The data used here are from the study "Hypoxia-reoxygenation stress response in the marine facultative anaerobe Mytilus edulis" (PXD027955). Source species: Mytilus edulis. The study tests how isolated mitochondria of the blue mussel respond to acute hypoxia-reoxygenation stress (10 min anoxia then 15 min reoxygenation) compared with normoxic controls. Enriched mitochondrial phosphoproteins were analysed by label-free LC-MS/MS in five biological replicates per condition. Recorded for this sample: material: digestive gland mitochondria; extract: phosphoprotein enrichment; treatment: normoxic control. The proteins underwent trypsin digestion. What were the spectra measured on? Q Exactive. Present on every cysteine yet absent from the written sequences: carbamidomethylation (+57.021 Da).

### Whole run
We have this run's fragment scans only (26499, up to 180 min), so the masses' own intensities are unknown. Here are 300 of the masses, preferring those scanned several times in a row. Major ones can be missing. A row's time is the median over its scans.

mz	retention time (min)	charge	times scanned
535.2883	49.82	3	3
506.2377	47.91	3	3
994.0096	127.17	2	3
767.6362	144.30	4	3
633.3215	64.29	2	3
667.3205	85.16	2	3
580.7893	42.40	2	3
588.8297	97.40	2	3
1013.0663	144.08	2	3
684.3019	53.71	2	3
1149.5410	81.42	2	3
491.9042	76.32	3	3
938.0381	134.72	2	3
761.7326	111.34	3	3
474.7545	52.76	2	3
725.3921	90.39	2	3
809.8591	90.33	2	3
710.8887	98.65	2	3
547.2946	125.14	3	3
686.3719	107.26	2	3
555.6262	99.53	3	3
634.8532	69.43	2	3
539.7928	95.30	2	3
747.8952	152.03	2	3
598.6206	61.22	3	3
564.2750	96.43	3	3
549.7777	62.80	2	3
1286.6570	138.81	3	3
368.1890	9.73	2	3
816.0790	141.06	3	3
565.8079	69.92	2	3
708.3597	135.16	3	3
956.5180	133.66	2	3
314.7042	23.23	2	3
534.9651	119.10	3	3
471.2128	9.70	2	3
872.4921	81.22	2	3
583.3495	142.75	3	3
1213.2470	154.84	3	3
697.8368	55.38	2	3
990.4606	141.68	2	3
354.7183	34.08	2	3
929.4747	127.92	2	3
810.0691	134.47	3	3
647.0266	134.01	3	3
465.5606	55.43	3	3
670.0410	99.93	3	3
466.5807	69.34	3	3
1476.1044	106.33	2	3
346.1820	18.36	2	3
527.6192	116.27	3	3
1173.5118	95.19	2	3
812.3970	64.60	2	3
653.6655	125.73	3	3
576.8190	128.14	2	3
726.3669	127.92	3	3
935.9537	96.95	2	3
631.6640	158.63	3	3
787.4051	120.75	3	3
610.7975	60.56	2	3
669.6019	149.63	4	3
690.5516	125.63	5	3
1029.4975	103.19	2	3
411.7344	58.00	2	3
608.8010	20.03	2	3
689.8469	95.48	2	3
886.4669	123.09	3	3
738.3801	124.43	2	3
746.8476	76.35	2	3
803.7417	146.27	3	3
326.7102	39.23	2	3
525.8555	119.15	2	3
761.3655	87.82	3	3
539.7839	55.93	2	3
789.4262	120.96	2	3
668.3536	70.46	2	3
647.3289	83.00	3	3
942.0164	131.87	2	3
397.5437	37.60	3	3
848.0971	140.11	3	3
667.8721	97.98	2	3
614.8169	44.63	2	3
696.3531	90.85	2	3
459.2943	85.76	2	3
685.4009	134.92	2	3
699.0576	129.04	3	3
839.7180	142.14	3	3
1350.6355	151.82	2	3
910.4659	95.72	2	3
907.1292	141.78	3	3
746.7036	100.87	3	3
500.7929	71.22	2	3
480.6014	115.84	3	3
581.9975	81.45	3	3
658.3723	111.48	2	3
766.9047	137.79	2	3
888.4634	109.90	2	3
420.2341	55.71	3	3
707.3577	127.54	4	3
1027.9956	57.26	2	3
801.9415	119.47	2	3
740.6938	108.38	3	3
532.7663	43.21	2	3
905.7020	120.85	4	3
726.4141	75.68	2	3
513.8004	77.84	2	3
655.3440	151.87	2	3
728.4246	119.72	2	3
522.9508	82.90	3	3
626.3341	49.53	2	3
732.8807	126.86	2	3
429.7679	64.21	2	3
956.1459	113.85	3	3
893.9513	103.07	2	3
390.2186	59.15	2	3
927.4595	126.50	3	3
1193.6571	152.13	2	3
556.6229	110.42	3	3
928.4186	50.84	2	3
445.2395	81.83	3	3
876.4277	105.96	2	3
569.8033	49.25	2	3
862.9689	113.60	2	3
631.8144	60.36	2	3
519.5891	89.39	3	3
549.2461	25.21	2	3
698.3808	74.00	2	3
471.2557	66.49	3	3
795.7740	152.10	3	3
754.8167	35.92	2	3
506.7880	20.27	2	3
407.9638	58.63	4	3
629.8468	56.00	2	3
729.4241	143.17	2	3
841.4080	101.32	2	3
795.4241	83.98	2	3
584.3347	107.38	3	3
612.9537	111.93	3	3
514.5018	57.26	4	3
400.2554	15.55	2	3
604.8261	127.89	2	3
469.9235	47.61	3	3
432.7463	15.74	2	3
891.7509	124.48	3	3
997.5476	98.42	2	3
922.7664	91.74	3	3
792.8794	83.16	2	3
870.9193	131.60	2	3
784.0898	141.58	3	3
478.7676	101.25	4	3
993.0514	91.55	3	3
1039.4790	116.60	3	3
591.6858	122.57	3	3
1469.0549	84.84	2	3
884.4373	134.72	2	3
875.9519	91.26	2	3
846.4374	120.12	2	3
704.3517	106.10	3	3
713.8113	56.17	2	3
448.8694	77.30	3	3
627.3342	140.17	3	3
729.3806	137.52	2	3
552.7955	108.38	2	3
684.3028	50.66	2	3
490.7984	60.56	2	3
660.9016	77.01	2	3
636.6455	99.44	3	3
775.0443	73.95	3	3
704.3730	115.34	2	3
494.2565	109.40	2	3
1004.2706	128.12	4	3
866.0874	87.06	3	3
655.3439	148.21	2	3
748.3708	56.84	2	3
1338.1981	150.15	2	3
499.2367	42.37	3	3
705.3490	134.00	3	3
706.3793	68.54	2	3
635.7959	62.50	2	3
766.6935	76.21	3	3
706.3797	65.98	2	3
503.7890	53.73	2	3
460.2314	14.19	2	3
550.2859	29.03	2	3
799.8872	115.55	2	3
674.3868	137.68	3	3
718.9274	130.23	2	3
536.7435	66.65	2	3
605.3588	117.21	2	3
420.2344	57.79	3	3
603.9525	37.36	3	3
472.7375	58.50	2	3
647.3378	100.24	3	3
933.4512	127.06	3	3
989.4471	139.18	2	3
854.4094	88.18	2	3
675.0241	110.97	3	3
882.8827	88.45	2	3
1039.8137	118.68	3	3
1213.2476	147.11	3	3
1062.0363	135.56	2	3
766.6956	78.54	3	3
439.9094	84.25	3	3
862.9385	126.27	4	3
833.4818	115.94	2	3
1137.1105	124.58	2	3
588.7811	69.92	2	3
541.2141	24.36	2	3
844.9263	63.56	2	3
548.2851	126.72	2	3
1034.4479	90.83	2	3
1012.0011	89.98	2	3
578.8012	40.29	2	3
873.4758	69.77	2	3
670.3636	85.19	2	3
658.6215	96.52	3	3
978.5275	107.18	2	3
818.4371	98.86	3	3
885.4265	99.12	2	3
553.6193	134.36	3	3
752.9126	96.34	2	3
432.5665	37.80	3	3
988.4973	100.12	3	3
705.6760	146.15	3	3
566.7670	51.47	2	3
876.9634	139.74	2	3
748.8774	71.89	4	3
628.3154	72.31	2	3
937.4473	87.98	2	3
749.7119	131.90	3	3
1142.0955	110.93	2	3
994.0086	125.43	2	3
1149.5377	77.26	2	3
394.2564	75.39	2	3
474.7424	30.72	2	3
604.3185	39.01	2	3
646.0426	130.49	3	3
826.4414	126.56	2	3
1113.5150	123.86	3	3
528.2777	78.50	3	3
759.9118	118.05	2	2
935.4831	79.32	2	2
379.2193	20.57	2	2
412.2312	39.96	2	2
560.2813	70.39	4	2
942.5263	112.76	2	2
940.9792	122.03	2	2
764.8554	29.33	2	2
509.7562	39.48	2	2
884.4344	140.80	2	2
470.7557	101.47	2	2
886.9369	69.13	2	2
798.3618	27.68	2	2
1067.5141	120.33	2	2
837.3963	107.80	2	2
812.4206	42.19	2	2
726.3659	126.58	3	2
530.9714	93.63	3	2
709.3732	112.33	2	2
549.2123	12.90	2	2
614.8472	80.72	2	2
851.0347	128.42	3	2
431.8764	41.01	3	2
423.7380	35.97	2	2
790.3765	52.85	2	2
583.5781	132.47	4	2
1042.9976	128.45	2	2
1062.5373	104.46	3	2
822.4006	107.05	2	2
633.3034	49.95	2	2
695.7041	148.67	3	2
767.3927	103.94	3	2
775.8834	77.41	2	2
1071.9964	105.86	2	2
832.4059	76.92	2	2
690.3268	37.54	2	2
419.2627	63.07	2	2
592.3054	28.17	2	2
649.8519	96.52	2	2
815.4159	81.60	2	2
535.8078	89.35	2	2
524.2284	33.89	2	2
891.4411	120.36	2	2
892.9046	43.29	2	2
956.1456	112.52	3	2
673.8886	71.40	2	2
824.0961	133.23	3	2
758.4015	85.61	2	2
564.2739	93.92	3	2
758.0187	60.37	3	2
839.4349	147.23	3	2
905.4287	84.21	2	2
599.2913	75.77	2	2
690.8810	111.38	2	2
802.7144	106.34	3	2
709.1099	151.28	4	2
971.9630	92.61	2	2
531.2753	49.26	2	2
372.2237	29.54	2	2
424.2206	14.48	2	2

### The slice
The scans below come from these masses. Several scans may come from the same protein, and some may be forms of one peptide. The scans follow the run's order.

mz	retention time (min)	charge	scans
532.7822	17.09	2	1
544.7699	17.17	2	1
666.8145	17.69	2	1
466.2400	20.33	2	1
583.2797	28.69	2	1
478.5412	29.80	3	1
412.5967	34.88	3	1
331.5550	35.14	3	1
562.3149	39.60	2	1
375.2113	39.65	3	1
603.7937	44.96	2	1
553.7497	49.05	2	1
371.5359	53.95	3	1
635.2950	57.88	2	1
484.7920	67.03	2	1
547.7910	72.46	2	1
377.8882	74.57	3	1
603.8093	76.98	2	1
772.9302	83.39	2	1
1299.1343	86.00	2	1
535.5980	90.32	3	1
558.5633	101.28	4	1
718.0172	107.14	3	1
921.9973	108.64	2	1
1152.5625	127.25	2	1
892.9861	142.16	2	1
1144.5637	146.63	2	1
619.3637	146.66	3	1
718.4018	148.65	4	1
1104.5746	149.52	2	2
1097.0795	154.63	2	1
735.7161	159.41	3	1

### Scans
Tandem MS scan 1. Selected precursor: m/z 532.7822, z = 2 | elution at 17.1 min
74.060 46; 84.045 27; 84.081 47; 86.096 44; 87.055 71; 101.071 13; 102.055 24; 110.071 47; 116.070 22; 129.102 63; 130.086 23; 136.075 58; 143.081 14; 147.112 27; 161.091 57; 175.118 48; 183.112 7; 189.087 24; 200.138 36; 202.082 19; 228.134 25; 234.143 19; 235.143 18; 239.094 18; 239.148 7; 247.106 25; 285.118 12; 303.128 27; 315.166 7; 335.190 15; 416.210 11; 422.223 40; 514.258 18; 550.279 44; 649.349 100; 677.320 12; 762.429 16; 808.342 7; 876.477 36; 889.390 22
Hits:
* TSNIVQSTSK - confident
Protein: Protein FAM114A2 (MEDL_60450, A0A8S3V165)
Annotation:
y1	147.112
y2	234.143
y3	335.190
y4	422.223
y5	550.279
y6	649.349
y7	762.429
y8	876.477
b2	189.087
b3	303.128
b4	416.210
y1-H2O	129.102
y1-NH3	130.086
b3-H2O	285.118
a1	74.060
a2	161.091
int NI-CO	200.138
int SN	202.082
int NI	228.134
int SNI	315.166
imm(Q-NH3)	84.045
imm(K-NH3)	84.081
imm(L/I)	86.096
imm(N)	87.055
imm(Q)	101.071

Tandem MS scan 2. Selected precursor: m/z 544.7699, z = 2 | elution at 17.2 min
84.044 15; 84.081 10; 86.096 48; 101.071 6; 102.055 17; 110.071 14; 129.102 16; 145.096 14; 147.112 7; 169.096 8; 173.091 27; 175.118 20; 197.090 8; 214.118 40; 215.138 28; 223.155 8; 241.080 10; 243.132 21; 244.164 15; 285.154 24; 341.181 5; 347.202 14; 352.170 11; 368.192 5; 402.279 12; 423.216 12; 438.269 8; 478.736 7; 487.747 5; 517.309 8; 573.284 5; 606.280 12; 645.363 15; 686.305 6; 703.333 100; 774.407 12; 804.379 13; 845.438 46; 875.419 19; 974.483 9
Hits:
* TAAPEHTSFK - likely
* NVDKNDVER - unlikely
Protein: Multiple inositol polyphosphate phosphatase 1 (MEDL_27159, A0A8S3S4A1), if the peptide is right
Annotation, taking the likeliest candidate:
y1	147.112
y7^2+	423.216
b2	173.091
b4	341.181
y1-H2O	129.102
a2	145.096
imm(E-H2O)	84.044
imm(K-NH3)	84.081
imm(E)	102.055
imm(H)	110.071

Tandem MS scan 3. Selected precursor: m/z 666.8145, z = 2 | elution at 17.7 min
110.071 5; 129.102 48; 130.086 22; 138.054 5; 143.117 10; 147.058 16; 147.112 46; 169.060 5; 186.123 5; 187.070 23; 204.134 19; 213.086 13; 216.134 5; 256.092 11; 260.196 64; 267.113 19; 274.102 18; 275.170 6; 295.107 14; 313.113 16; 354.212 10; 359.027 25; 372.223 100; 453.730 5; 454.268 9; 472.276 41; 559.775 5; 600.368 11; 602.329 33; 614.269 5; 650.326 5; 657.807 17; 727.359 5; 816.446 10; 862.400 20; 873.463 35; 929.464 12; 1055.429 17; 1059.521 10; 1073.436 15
Hits:
* EGSGEGSEKPDIK - confident
Protein: Protein FAM114A2 (MEDL_60450, A0A8S3V165)
Annotation:
y1	147.112
y2	260.196
y4	472.276
y5	600.368
y7	816.446
y8	873.463
y10	1059.521
b2	187.070
b3	274.102
b11	1073.436
y1-H2O	129.102
y1-NH3	130.086
y4-H2O	454.268
b2-H2O	169.060
b3-H2O	256.092
b4-H2O	313.113
b11-H2O	1055.429
prec-H2O^2+	657.807
int PD	213.086

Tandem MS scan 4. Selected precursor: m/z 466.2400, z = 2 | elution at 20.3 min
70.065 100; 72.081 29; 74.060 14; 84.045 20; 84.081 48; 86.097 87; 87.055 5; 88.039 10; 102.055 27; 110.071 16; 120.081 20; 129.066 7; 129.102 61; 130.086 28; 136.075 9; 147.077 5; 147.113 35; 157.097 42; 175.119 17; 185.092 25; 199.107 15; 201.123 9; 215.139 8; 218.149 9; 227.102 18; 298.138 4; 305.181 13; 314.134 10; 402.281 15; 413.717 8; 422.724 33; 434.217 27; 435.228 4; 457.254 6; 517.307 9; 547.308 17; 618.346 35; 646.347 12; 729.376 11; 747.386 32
Hits:
* SPEAIESAK - confident
Protein: IPO9 (MEDL_45274, A0A8S3TUW0)
Annotation:
y1	147.113
y2	218.149
y3	305.181
y5	547.308
y6	618.346
y7	747.386
y8^2+	422.724
b2	185.092
b3	314.134
y1-H2O	129.102
y1-NH3	130.086
y2-NH3	201.123
y7-H2O	729.376
y8-H2O^2+	413.717
a2	157.097
int PE-CO	199.107
int PE	227.102
int PEA	298.138
imm(P)	70.065
imm(E-H2O)	84.045
imm(K-NH3)	84.081
imm(L/I)	86.097
imm(E)	102.055

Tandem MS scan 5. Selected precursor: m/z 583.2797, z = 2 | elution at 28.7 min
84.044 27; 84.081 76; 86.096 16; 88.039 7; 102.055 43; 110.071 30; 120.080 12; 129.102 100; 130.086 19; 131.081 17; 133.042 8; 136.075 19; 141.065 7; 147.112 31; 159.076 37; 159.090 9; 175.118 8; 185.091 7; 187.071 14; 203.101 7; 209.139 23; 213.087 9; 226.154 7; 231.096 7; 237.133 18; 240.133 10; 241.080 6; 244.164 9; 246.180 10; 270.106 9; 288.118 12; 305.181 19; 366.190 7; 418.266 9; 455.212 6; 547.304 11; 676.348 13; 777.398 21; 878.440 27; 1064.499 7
Hits:
* TGETTEELSAK - confident
Protein: von Willebrand factor A domain-containing protein 8 (MEDL_28533, A0A8S3S2G1)
Annotation:
y1	147.112
y3	305.181
y4	418.266
y5	547.304
y6	676.348
y7	777.398
y8	878.440
y10	1064.499
b2	159.076
b3	288.118
y1-H2O	129.102
y1-NH3	130.086
b2-H2O	141.065
b3-H2O	270.106
a2	131.081
imm(E-H2O)	84.044
imm(K-NH3)	84.081
imm(L/I)	86.096
imm(E)	102.055

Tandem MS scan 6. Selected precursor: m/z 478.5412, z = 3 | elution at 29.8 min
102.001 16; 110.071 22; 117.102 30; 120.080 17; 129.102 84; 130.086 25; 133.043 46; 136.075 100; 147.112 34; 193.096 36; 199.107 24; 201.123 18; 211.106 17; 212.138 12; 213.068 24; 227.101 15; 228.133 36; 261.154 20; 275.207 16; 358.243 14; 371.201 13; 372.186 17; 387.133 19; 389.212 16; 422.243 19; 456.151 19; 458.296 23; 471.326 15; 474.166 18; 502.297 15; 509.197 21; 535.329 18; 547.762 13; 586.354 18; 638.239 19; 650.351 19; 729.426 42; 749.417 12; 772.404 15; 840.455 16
Hits:
* CPESM(ox)YDIM(ox)KK - confident
Protein: Tyrosine-protein kinase (MEDL_6393, A0A8S3Q462)
Annotation:
y1	147.112
y2	275.207
y3	422.243
y4	535.329
y5	650.351
b3	387.133
b4	474.166
y1-H2O	129.102
y1-NH3	130.086
y3-CH4SO	358.243
y4-CH4SO	471.326
y5-CH4SO	586.354
y6-CH4SO	749.417
b4-H2O	456.151
a1	133.043
imm(Y)	136.075

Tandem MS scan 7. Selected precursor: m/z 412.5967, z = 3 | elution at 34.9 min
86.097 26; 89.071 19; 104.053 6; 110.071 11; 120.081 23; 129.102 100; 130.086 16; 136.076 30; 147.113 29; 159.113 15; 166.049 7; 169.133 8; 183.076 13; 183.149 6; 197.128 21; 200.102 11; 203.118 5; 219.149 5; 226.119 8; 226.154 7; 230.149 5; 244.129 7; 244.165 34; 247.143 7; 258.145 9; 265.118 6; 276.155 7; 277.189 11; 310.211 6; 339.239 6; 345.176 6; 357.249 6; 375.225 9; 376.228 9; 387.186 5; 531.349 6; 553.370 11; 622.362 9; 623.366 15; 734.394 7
Hits:
* DKTPLKPVIPK - confident
Protein: 2-hydroxyacyl-CoA lyase 2 (MEDL_56214, A0A8S3UCU0)
Annotation:
y1	147.113
y2	244.165
y3	357.249
y5	553.370
y5^2+	277.189
b2	244.129
b3	345.176
y1-H2O	129.102
y1-NH3	130.086
y2-H2O	226.154
y3-H2O	339.239
b2-H2O	226.119
int PVI	310.211
imm(L/I)	86.097

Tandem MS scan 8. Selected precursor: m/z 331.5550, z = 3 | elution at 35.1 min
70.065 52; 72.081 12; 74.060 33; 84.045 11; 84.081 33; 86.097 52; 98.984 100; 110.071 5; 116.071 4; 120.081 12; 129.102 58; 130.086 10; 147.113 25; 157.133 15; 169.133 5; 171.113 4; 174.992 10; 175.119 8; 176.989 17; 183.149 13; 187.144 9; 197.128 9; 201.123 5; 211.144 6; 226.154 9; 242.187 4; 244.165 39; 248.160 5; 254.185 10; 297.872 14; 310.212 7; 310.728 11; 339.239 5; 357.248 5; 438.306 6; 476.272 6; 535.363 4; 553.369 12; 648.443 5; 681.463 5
Compared with scan 7, the neutral mass is about 243.13 Da lighter. Shared peaks include scan 7's y1, y2, y3 and y5.
Hits:
* TPLKPVIPK - confident
Protein: 2-hydroxyacyl-CoA lyase 2 (MEDL_56214, A0A8S3UCU0)
Annotation:
y1	147.113
y1^2+	74.060
y2	244.165
y3	357.248
y5	553.369
y6	681.463
y8^3+	297.872
y1-H2O	129.102
y1-NH3	130.086
y2-H2O	226.154
y3-H2O	339.239
y4-H2O	438.306
a2	171.113
int PVI	310.212
int PLKPV	535.363
int PLKPVI	648.443
imm(P)	70.065
imm(V)	72.081
imm(K-NH3)	84.081
imm(L/I)	86.097

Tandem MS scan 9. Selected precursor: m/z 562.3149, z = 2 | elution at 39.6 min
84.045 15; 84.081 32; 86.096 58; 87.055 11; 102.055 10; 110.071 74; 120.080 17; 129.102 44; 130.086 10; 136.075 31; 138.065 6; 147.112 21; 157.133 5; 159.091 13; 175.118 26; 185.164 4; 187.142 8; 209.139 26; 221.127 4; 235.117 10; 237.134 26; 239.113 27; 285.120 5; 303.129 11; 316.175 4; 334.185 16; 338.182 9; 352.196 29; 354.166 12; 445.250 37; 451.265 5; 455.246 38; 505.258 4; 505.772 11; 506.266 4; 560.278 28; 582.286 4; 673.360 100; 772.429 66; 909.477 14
Hits:
* ITHVLDVNGR - confident
Protein: 1-phosphatidylinositol 4,5-bisphosphate phosphodiesterase (MEDL_34141, A0A8S3SHQ6)
Annotation:
y1	175.118
y4	445.250
y5	560.278
y6	673.360
y7	772.429
y8^2+	455.246
y9^2+	505.772
b3	352.196
b4	451.265
b3-H2O	334.185
a2	187.142
int HV-CO	209.139
int HV	237.134
int TH	239.113
int THV	338.182
imm(L/I)	86.096
imm(N)	87.055
imm(H)	110.071

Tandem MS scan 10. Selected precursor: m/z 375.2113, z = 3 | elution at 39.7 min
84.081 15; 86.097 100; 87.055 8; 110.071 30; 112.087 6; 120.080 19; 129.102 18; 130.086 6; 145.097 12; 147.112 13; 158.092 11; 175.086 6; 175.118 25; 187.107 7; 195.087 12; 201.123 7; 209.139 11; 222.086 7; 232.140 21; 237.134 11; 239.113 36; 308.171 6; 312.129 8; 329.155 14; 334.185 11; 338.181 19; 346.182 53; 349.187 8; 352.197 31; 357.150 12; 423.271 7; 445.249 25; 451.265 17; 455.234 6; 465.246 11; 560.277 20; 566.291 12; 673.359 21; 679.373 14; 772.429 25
Same neutral mass as scan 9, at another charge and at about the same time. The peaks in common include that scan's b3, b4, y1, y4, y5, y6 and y7.
Hits:
* ITHVLDVNGR - confident
Protein: 1-phosphatidylinositol 4,5-bisphosphate phosphodiesterase (MEDL_34141, A0A8S3SHQ6)
Annotation:
y1	175.118
y2	232.140
y3	346.182
y4	445.249
y5	560.277
y6	673.359
y7	772.429
b3	352.197
b4	451.265
b6	679.373
y1-NH3	158.092
y3-NH3	329.155
b3-H2O	334.185
a4	423.271
int HV-CO	209.139
int HV	237.134
int TH	239.113
int THV	338.181
int HVLD	465.246
imm(L/I)	86.097
imm(N)	87.055
imm(H)	110.071
imm(R-NH3)	112.087

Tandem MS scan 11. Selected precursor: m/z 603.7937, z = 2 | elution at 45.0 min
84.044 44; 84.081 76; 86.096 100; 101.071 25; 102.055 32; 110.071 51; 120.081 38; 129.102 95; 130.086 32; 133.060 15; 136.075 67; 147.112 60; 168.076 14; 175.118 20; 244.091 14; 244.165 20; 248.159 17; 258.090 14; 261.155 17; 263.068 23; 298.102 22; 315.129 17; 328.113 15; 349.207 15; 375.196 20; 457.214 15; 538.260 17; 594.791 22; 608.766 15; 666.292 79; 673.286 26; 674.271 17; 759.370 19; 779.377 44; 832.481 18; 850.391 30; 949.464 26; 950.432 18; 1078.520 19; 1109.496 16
Hits:
* QGELISDDTTK - confident
Protein: RAB30 (MEDL_64027, A0A8S3VCA6)
Annotation:
y1	147.112
y2	248.159
y3	349.207
y6	666.292
y7	779.377
y10	1078.520
b3	315.129
y1-H2O	129.102
y1-NH3	130.086
b2-H2O	168.076
b3-NH3	298.102
a1	101.071
prec-H2O^2+	594.791
imm(E-H2O)	84.044
imm(K-NH3)	84.081
imm(L/I)	86.096
imm(E)	102.055

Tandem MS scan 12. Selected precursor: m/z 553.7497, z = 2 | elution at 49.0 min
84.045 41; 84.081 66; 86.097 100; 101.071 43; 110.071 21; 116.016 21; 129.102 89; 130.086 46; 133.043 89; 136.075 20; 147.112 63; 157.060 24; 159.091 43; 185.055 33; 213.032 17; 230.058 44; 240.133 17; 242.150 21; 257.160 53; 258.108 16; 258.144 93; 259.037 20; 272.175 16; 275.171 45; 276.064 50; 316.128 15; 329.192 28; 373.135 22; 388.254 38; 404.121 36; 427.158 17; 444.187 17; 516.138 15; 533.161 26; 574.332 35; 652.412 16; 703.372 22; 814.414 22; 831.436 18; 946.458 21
Hits:
* CDQEWIQK - confident
Protein: 2-hydroxyacyl-CoA lyase 2 (MEDL_56214, A0A8S3UCU0)
Annotation:
y1	147.112
y2	275.171
y3	388.254
y4	574.332
y5	703.372
y6	831.436
y7	946.458
b2	276.064
b3	404.121
b4	533.161
y1-H2O	129.102
y1-NH3	130.086
y2-H2O	257.160
y2-NH3	258.144
b4-NH3	516.138
a1	133.043
int IQ	242.150
int QE	258.108
int EW	316.128
int DQE	373.135
int QEW	444.187
imm(E-H2O)	84.045
imm(K-NH3)	84.081
imm(L/I)	86.097
imm(Q)	101.071
imm(W)	159.091

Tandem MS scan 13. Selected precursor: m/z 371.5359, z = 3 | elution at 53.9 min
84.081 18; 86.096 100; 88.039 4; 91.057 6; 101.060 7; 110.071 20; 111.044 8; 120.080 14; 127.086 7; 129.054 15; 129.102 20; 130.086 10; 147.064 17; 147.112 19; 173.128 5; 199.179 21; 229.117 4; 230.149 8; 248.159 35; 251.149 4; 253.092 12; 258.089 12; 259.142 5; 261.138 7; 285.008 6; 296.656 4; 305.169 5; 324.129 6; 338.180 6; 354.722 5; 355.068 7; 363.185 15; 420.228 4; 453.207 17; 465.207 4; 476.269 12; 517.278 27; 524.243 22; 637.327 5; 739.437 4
Hits:
* SLHDALLDTK - confident
Protein: EIF3M (MEDL_783, A0A8S3PUC6)
Annotation:
y1	147.112
y2	248.159
y3	363.185
y4	476.269
y7^3+	259.142
b3	338.180
b4	453.207
b5	524.243
b6	637.327
y1-H2O	129.102
y1-NH3	130.086
y2-H2O	230.149
a2	173.128
int LD	229.117
int LH	251.149
int HD	253.092
int HDA	324.129
imm(K-NH3)	84.081
imm(L/I)	86.096
imm(D)	88.039
imm(H)	110.071

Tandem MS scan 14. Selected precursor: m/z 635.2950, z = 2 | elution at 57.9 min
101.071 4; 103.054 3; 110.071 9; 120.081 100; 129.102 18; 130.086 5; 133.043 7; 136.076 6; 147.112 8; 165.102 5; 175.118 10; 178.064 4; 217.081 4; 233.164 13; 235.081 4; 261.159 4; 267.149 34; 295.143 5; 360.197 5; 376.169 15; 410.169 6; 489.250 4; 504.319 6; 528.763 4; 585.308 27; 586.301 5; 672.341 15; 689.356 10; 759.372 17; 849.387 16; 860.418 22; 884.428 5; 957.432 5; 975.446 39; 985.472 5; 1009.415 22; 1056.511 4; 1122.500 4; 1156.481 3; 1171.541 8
Hits:
* FFDTSSPQGAGR - confident
Protein: Uncharacterized protein (MEDL_32777, A0A8S3SE02)
Annotation:
y1	175.118
y4	360.197
y6	585.308
y7	672.341
y8	759.372
y9	860.418
y10	975.446
b2	295.143
b3	410.169
y10-H2O	957.432
a2	267.149
int DT	217.081
imm(Q)	101.071
imm(F)	120.081

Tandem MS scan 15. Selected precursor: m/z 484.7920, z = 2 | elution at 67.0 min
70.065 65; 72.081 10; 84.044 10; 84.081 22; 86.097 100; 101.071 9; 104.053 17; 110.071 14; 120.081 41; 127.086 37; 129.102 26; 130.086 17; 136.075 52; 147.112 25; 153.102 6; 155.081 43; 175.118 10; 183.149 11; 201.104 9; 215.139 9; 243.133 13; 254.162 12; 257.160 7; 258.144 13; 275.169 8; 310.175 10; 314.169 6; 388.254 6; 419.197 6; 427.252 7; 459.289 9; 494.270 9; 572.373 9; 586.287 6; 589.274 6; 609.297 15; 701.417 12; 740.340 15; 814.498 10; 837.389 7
Hits:
* GPIEIAIQK - confident
Protein: von Willebrand factor A domain-containing protein 8 (MEDL_28533, A0A8S3S2G1)
Annotation:
y1	147.112
y2	275.169
y3	388.254
y4	459.289
y5	572.373
y6	701.417
y7	814.498
b2	155.081
y1-H2O	129.102
y1-NH3	130.086
y2-H2O	257.160
y2-NH3	258.144
a2	127.086
int IE-CO	215.139
int IE	243.133
int EIA	314.169
int IEIA	427.252
imm(P)	70.065
imm(E-H2O)	84.044
imm(K-NH3)	84.081
imm(L/I)	86.097
imm(Q)	101.071

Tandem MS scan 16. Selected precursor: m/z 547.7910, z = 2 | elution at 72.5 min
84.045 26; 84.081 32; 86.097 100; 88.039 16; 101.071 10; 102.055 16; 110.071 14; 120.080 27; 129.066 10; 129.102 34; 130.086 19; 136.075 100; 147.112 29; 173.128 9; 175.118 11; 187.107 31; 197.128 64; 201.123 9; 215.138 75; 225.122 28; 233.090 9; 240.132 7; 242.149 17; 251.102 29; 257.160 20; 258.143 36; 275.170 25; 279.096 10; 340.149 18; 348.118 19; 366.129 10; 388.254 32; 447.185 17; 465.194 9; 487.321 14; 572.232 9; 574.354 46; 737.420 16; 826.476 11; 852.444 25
Hits:
* ELDYSVIQK - confident
Protein: EIF3M (MEDL_783, A0A8S3PUC6)
Annotation:
y1	147.112
y2	275.170
y3	388.254
y4	487.321
y5	574.354
y6	737.420
y7	852.444
y1-H2O	129.102
y1-NH3	130.086
y2-H2O	257.160
y2-NH3	258.143
b2-H2O	225.122
b3-H2O	340.149
a1	102.055
a2	215.138
int SV	187.107
int YS-H2O	233.090
int IQ	242.149
int YS	251.102
int DY	279.096
int DYS-H2O	348.118
int DYS	366.129
int DYSV	465.194
imm(E-H2O)	84.045
imm(K-NH3)	84.081
imm(L/I)	86.097
imm(D)	88.039
imm(Q)	101.071
imm(Y)	136.075

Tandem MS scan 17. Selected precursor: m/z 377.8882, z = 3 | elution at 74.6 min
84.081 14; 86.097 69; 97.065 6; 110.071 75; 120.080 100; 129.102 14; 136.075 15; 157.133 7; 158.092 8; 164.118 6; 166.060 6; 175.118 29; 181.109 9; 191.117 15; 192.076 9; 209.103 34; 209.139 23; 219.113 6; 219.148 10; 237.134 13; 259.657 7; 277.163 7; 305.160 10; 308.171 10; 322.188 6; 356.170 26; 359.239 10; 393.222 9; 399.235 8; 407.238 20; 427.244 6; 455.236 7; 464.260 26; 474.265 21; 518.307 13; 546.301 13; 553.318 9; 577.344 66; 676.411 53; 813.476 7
Hits: no peptide assigned

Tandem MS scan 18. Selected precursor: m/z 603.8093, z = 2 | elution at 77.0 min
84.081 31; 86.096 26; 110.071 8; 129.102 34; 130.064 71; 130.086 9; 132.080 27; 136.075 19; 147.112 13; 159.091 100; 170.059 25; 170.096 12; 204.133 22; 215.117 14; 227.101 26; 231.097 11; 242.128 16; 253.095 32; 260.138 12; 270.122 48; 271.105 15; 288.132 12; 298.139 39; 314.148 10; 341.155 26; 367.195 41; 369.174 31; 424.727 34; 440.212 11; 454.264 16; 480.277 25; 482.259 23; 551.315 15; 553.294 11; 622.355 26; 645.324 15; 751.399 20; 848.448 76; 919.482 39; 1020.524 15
Hits:
* WTAPEAALYGK - confident
Protein: Tyrosine-protein kinase (MEDL_6393, A0A8S3Q462)
Annotation:
y1	147.112
y2	204.133
y3	367.195
y4	480.277
y5	551.315
y6	622.355
y7	751.399
y8	848.448
y8^2+	424.727
y9	919.482
y10	1020.524
b2	288.132
y1-H2O	129.102
y1-NH3	130.086
b2-H2O	270.122
b3-H2O	341.155
a2	260.138
int PE	227.101
int APE	298.139
int APEA	369.174
int PEAAL	482.259
int PEAALY	645.324
imm(K-NH3)	84.081
imm(L/I)	86.096
imm(Y)	136.075
imm(W)	159.091

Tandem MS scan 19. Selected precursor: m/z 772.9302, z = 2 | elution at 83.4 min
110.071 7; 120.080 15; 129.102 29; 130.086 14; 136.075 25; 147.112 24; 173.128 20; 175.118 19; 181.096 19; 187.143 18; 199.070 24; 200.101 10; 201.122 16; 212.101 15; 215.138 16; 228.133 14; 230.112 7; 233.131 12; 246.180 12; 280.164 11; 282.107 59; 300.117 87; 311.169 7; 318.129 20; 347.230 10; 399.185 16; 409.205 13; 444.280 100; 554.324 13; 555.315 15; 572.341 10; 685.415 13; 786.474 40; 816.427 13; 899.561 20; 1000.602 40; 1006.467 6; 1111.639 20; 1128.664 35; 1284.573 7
Hits:
* DTTVQTLTLQPTVK - confident
Protein: von Willebrand factor A domain-containing protein 8 (MEDL_28533, A0A8S3S2G1)
Annotation:
y1	147.112
y2	246.180
y3	347.230
y4	444.280
y5	572.341
y6	685.415
y7	786.474
y8	899.561
y9	1000.602
y10	1128.664
b3	318.129
y1-H2O	129.102
y1-NH3	130.086
y5-H2O	554.324
y5-NH3	555.315
y10-NH3	1111.639
b2-H2O	199.070
b3-H2O	300.117
b4-H2O	399.185
int TV-CO	173.128
int TL-CO	187.143
int TV	201.122
int QT-H2O	212.101
int TL	215.138
int VQ	228.133
int QT	230.112

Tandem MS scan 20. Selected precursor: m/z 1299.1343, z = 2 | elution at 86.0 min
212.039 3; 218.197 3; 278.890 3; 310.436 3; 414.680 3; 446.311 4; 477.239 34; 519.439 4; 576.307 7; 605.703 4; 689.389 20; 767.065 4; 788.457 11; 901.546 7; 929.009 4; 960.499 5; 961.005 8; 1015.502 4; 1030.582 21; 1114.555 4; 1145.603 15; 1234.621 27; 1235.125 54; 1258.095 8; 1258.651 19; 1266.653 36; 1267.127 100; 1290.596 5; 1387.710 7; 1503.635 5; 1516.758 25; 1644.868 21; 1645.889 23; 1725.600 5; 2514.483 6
Hits: not identified

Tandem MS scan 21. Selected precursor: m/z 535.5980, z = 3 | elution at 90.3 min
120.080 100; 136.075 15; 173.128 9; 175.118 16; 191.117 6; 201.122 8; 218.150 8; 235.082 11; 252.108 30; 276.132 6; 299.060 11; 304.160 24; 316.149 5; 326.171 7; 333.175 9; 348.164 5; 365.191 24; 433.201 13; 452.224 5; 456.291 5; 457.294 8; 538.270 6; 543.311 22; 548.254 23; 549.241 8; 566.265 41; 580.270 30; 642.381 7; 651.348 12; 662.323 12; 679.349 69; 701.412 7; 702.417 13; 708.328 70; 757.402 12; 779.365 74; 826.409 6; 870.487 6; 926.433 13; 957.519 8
Hits:
* NHISNLFAGAFEER - confident
Protein: 2-hydroxyacyl-CoA lyase 2 (MEDL_56214, A0A8S3UCU0)
Annotation:
y1	175.118
y2	304.160
y3	433.201
y4	580.270
y6	708.328
y7	779.365
y8	926.433
b2	252.108
b3	365.191
b4	452.224
b5	566.265
b6	679.349
b7	826.409
b2-NH3	235.082
b3-NH3	348.164
b5-H2O	548.254
b5-NH3	549.241
b6-NH3	662.323
a5	538.270
int FAG	276.132
imm(F)	120.080
Another precursor seems to contribute: LSLDVPLDAK, 2+, precursor 535.81. Ions: b2 201.122, y2 218.150, y3 333.175, y5 543.311, y6 642.381, y7 757.402, y8 870.487, y9 957.519

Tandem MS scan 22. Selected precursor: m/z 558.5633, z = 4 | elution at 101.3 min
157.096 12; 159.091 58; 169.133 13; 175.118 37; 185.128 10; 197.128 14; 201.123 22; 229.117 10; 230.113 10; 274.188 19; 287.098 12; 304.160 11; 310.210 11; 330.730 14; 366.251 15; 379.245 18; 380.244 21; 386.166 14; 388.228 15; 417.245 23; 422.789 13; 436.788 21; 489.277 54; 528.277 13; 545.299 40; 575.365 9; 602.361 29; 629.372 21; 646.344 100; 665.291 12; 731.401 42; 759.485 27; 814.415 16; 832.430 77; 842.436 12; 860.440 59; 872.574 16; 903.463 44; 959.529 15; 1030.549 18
Hits:
* HKIPVIALVGNDAAWTQIER - confident
Protein: 2-hydroxyacyl-CoA lyase 2 (MEDL_56214, A0A8S3UCU0)
Annotation:
y1	175.118
y2	304.160
y3	417.245
y4	545.299
y5	646.344
y6	832.430
y7	903.463
b3	379.245
b5	575.365
b7	759.485
b7^2+	380.244
b8	872.574
b8^2+	436.788
b12^2+	629.372
y4-NH3	528.277
y6-H2O	814.415
int VG	157.096
int PV-CO	169.133
int IA	185.128
int PV	197.128
int TQ	230.113
int GND	287.098
int IPV	310.210
int VGND	386.166
imm(W)	159.091

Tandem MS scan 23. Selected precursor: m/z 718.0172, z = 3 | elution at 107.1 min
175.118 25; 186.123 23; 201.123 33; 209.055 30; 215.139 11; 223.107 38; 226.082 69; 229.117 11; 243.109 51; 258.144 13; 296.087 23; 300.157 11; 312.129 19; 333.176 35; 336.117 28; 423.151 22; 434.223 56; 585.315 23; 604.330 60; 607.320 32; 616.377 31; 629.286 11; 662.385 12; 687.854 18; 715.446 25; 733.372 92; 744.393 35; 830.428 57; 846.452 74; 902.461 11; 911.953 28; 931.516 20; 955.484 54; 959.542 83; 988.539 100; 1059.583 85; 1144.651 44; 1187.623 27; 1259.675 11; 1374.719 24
Hits:
* NQSYGDLDDGKLIEGLTGEK - confident
Protein: von Willebrand factor A domain-containing protein 8 (MEDL_28533, A0A8S3S2G1)
Annotation:
y3	333.176
y4	434.223
y6	604.330
y7	733.372
y8	846.452
y9	959.542
y11	1144.651
y12	1259.675
y13	1374.719
y13^2+	687.854
y14^2+	744.393
y16^2+	830.428
y17^2+	911.953
y18^2+	955.484
b2	243.109
y2-H2O	258.144
b2-NH3	226.082
b3-H2O	312.129
int GK	186.123
int DL-CO	201.123
int LT	215.139
int DL	229.117
int IEG	300.157
int YGD	336.117
int SYGD	423.151

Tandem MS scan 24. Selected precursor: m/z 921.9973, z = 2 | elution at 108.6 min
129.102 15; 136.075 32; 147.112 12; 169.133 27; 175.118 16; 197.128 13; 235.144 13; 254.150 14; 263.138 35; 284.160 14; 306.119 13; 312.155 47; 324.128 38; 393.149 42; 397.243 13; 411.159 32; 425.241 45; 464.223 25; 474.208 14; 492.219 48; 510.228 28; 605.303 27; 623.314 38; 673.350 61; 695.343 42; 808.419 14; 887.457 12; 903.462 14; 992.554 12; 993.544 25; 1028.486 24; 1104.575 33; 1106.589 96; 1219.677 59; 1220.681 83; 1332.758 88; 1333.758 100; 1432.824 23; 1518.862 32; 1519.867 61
Hits:
* EGHSVLINALIGTTNFR isolated at M+1 - confident
Protein: 2-hydroxyacyl-CoA lyase 2 (MEDL_56214, A0A8S3UCU0)
Annotation:
y1	175.118
y6	695.343
y7	808.419
y9	992.554
y10	1106.589
y11	1219.677
y12	1332.758
y14	1518.862
b3	324.128
b4	411.159
b5	510.228
b6	623.314
b3-H2O	306.119
b4-H2O	393.149
b5-H2O	492.219
b6-H2O	605.303
b9-H2O	903.462
y11 isotope	1220.681
y12 isotope	1333.758
y14 isotope	1519.867

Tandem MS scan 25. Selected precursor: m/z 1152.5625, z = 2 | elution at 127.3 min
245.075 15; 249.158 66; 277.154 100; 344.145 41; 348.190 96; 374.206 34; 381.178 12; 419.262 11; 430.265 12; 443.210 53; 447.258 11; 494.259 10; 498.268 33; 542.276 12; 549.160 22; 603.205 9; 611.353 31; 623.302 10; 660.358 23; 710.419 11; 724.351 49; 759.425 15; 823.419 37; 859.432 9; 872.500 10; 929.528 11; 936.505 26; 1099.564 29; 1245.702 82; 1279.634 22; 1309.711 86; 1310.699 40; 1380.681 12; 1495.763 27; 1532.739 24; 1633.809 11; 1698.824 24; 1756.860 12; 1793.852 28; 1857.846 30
Hits:
* LYAVCSDGEPIYIVTELM(ox)SK - confident
Protein: Tyrosine-protein kinase (MEDL_6393, A0A8S3Q462)
Annotation:
y3	381.178
y4	494.259
y5	623.302
y6	724.351
y7	823.419
y8	936.505
y9	1099.564
y11	1309.711
y13	1495.763
y16	1857.846
b2	277.154
b3	348.190
b4	447.258
y4-CH4SO	430.265
y6-CH4SO	660.358
y7-CH4SO	759.425
y8-CH4SO	872.500
y11-CH4SO	1245.702
y16-CH4SO	1793.852
a2	249.158
a4	419.262
int PIY	374.206

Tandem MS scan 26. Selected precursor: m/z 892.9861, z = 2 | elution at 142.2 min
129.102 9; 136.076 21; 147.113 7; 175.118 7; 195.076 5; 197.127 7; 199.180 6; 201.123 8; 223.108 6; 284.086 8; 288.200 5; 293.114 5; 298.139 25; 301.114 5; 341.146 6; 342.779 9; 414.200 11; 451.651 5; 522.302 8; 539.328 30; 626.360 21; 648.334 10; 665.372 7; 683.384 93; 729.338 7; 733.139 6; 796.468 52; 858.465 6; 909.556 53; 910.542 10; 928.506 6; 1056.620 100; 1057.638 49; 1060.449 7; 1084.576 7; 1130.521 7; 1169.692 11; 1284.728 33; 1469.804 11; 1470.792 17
Hits:
* DSLGQDIFLIGSPGPLR - probable
Protein: von Willebrand factor A domain-containing protein 8 (MEDL_28533, A0A8S3S2G1)
Annotation:
y1	175.118
y2	288.200
y5	539.328
y6	626.360
y7	683.384
y8	796.468
y9	909.556
y10	1056.620
y11	1169.692
y12	1284.728
y14	1469.804
b7	729.338
y5-NH3	522.302
y7-H2O	665.372
b3-H2O	298.139
b10-H2O	1084.576
int SL	201.123
int GQD	301.114
int LGQD	414.200

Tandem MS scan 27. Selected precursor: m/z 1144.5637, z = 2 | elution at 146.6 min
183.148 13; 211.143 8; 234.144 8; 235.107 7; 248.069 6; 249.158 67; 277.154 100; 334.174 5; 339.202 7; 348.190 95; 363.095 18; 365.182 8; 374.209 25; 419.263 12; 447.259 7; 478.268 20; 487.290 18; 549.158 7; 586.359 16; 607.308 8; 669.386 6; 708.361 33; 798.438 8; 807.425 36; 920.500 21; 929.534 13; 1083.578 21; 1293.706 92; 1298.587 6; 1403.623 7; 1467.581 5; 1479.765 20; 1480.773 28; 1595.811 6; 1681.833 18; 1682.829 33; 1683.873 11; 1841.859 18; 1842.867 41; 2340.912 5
Compared with scan 25, this peptide measures about 16.00 Da lighter. The peaks in common include scan 25's b2, b3 and b4. Moved by the same mass: scan 25's y3 to 365.182, y4 to 478.268, y5 to 607.308, y6 to 708.361, y7 to 807.425.
Hits:
* LYAVCSDGEPIYIVTELMSK - confident
Protein: Tyrosine-protein kinase (MEDL_6393, A0A8S3Q462)
Annotation:
y2	234.144
y3	365.182
y4	478.268
y5	607.308
y6	708.361
y7	807.425
y8	920.500
y9	1083.578
y11	1293.706
y13	1479.765
y16	1841.859
b2	277.154
b3	348.190
b4	447.259
a2	249.158
a4	419.263
int PI-CO	183.148
int PI	211.143
int YA	235.107
int CS	248.069
int YAV	334.174
int CSD	363.095
int PIY	374.209
int PIYI	487.290
int PIYIV	586.359
y13 isotope	1480.773

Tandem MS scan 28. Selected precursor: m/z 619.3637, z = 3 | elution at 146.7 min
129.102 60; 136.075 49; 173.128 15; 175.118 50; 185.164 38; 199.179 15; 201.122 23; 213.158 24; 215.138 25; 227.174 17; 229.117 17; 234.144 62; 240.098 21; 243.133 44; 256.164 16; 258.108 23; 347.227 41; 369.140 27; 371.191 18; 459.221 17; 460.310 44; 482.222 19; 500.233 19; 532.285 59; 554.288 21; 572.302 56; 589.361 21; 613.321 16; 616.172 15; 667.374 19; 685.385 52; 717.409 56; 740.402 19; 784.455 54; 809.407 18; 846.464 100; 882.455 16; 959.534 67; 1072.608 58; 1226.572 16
Hits:
* TSQAALLVLLEQELISK - confident
Protein: PPP4R1 (MEDL_32249, A0A8S3SFX2)
Annotation:
y2	234.144
y3	347.227
y4	460.310
y5	589.361
y6	717.409
y7	846.464
y8	959.534
y9	1072.608
b5	459.221
b6	572.302
b7	685.385
b8	784.455
y1-H2O	129.102
b6-H2O	554.288
b7-H2O	667.374
int IS-CO	173.128
int LV-CO	185.164
int LL-CO	199.179
int IS	201.122
int LV	213.158
int LE-CO	215.138
int LL	227.174
int EQ-H2O	240.098
int LE	243.133
int AAL	256.164
int EQ	258.108
int LEQ	371.191
int LEQE	500.233

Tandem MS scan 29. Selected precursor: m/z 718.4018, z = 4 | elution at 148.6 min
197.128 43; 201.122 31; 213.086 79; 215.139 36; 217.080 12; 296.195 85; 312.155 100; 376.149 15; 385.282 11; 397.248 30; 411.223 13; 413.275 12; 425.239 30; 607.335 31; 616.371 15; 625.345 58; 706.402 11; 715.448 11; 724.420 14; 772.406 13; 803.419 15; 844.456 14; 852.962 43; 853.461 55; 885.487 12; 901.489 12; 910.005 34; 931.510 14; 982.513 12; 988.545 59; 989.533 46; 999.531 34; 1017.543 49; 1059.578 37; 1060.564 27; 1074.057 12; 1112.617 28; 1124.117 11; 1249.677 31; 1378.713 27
Hits:
* ITVVPDVISELVNLEHLNLFNNHIK - confident
Protein: Ras suppressor protein 1 (MEDL_47240, A0A8S3TLR4)
Annotation:
y3	397.248
y6	772.406
y7	885.487
y8	999.531
y9	1112.617
y10	1249.677
y11	1378.713
y13^2+	803.419
y14^2+	852.962
y17^2+	1017.543
b2	215.139
b4	413.275
b6	625.345
b7	724.420
y8-NH3	982.513
y14-NH3^2+	844.456
b2-H2O	197.128
b3-H2O	296.195
b6-H2O	607.335
b7-H2O	706.402
int TV	201.122
int PD	213.086
int SE	217.080
int VPD	312.155
int VVPD	411.223
int PDVI	425.239
y14^2+ isotope	853.461

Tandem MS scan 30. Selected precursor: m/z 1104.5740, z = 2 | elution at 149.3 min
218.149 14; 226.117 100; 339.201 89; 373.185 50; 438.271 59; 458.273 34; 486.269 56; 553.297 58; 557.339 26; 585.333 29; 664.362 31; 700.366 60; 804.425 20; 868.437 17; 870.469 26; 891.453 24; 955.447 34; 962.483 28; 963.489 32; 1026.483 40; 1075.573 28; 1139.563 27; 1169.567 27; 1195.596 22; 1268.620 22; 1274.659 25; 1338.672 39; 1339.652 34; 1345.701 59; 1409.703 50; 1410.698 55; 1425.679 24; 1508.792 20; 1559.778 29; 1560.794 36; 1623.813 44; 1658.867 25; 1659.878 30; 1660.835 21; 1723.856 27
Hits:
* FPQLVDVAAQIASGM(ox)GFLEAK - confident
Protein: Tyrosine-protein kinase (MEDL_6393, A0A8S3Q462)
Annotation:
y2	218.149
y6	664.362
y8	868.437
y9	955.447
y10	1026.483
y11	1139.563
y13	1338.672
y14	1409.703
y15	1508.792
y16	1623.813
b3	373.185
b4	486.269
b5	585.333
b6	700.366
b8	870.469
y8-CH4SO	804.425
y9-CH4SO	891.453
y11-CH4SO	1075.573
y14-CH4SO	1345.701
y17-CH4SO	1658.867
a4	458.273
a5	557.339
int PQL	339.201
int PQLV	438.271
int PQLVD	553.297
y14 isotope	1410.698
y17-CH4SO isotope	1659.878

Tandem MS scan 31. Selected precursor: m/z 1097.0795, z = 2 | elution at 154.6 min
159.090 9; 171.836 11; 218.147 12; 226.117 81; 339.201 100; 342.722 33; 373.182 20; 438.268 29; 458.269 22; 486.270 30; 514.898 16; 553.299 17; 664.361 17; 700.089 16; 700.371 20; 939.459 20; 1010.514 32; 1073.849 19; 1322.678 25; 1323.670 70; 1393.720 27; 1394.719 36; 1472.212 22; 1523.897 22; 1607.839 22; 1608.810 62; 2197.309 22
Hits:
* FPQLVDVAAQIASGMGFLEAK isolated at M+1 - confident
Protein: Tyrosine-protein kinase (MEDL_6393, A0A8S3Q462)
Annotation:
y2	218.147
y6	664.361
y9	939.459
y10	1010.514
y13	1322.678
y14	1393.720
y16	1607.839
b3	373.182
b4	486.270
b6	700.371
y11-H2O^2+	553.299
b13-NH3	1323.670
int PQL	339.201
int PQLV	438.268
y14 isotope	1394.719

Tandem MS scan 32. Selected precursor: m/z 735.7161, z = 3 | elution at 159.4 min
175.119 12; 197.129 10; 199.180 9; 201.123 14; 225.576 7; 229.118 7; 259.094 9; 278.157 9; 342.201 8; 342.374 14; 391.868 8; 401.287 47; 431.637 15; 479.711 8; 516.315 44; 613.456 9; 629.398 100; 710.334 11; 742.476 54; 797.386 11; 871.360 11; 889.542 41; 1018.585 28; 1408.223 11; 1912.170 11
Hits:
* ELDLQESEIEEFIIDILR isolated at M+1 - probable
Protein: EIF3M (MEDL_783, A0A8S3PUC6)
Annotation:
y1	175.119
y3	401.287
y4	516.315
y5	629.398
y6	742.476
y7	889.542
y8	1018.585
b6-H2O	710.334
int LD-CO	201.123
int LD	229.118
int EE	259.094
int LDL	342.201

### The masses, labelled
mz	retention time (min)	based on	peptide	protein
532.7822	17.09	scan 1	TSNIVQSTSK	Protein FAM114A2 (A0A8S3V165)
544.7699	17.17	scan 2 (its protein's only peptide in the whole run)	TAAPEHTSFK (uncertain)	Multiple inositol polyphosphate phosphatase 1 (A0A8S3S4A1), if the peptide is right (rests on one peptide)
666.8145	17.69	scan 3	EGSGEGSEKPDIK	Protein FAM114A2 (A0A8S3V165)
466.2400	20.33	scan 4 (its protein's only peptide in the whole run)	SPEAIESAK	IPO9 (A0A8S3TUW0) (rests on one peptide)
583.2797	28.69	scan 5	TGETTEELSAK	von Willebrand factor A domain-containing protein 8 (A0A8S3S2G1)
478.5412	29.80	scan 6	CPESM(ox)YDIM(ox)KK	Tyrosine-protein kinase (A0A8S3Q462)
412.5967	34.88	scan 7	DKTPLKPVIPK	2-hydroxyacyl-CoA lyase 2 (A0A8S3UCU0)
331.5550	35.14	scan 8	TPLKPVIPK	2-hydroxyacyl-CoA lyase 2 (A0A8S3UCU0)
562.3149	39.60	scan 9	ITHVLDVNGR	1-phosphatidylinositol 4,5-bisphosphate phosphodiesterase (A0A8S3SHQ6)
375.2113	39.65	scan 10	ITHVLDVNGR	1-phosphatidylinositol 4,5-bisphosphate phosphodiesterase (A0A8S3SHQ6)
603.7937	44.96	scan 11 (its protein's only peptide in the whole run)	QGELISDDTTK	RAB30 (A0A8S3VCA6) (rests on one peptide)
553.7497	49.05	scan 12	CDQEWIQK	2-hydroxyacyl-CoA lyase 2 (A0A8S3UCU0)
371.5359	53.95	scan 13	SLHDALLDTK	EIF3M (A0A8S3PUC6)
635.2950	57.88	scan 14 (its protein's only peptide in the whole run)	FFDTSSPQGAGR	Uncharacterized protein (A0A8S3SE02) (rests on one peptide)
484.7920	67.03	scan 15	GPIEIAIQK	von Willebrand factor A domain-containing protein 8 (A0A8S3S2G1)
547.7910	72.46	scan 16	ELDYSVIQK	EIF3M (A0A8S3PUC6)
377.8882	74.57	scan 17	unknown	-
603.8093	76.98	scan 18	WTAPEAALYGK	Tyrosine-protein kinase (A0A8S3Q462)
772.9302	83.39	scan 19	DTTVQTLTLQPTVK	von Willebrand factor A domain-containing protein 8 (A0A8S3S2G1)
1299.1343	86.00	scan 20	unknown	-
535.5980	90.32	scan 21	NHISNLFAGAFEER	2-hydroxyacyl-CoA lyase 2 (A0A8S3UCU0)
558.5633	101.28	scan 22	HKIPVIALVGNDAAWTQIER	2-hydroxyacyl-CoA lyase 2 (A0A8S3UCU0)
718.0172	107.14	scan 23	NQSYGDLDDGKLIEGLTGEK	von Willebrand factor A domain-containing protein 8 (A0A8S3S2G1)
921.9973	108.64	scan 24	EGHSVLINALIGTTNFR isolated at M+1	2-hydroxyacyl-CoA lyase 2 (A0A8S3UCU0)
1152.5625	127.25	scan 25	LYAVCSDGEPIYIVTELM(ox)SK	Tyrosine-protein kinase (A0A8S3Q462)
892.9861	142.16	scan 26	DSLGQDIFLIGSPGPLR	von Willebrand factor A domain-containing protein 8 (A0A8S3S2G1)
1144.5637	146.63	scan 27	LYAVCSDGEPIYIVTELMSK	Tyrosine-protein kinase (A0A8S3Q462)
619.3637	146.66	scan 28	TSQAALLVLLEQELISK	PPP4R1 (A0A8S3SFX2)
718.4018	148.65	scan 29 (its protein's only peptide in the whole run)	ITVVPDVISELVNLEHLNLFNNHIK	Ras suppressor protein 1 (A0A8S3TLR4) (rests on one peptide)
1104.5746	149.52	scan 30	FPQLVDVAAQIASGM(ox)GFLEAK	Tyrosine-protein kinase (A0A8S3Q462)
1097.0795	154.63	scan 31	FPQLVDVAAQIASGMGFLEAK isolated at M+1	Tyrosine-protein kinase (A0A8S3Q462)
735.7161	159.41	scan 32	ELDLQESEIEEFIIDILR isolated at M+1	EIF3M (A0A8S3PUC6)

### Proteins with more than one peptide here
- Scans 1 and 3: 2 peptides of Protein FAM114A2 (MEDL_60450, A0A8S3V165). These scans cover residues 184-196 and 359-368 of its 645 residues.
- Scans 5, 15, 19, 23 and 26: 5 peptides of von Willebrand factor A domain-containing protein 8 (MEDL_28533, A0A8S3S2G1). These scans cover residues 85-101, 535-545, 785-798, 953-961 and 1547-1566 of its 1779 residues.
- Scans 6, 18, 25, 27, 30 and 31: 4 peptides of Tyrosine-protein kinase (MEDL_6393, A0A8S3Q462). These scans cover residues 316-335, 352-372, 420-430 and 479-489 of its 525 residues.
- Scans 7, 8, 12, 21, 22 and 24: 6 peptides of 2-hydroxyacyl-CoA lyase 2 (MEDL_56214, A0A8S3UCU0). These scans cover residues 261-285, 432-439, 555-574 and 628-644 of its 650 residues.
- Scans 13, 16 and 32: 3 peptides of EIF3M (MEDL_783, A0A8S3PUC6). These scans cover residues 112-121 and 236-262 of its 327 residues.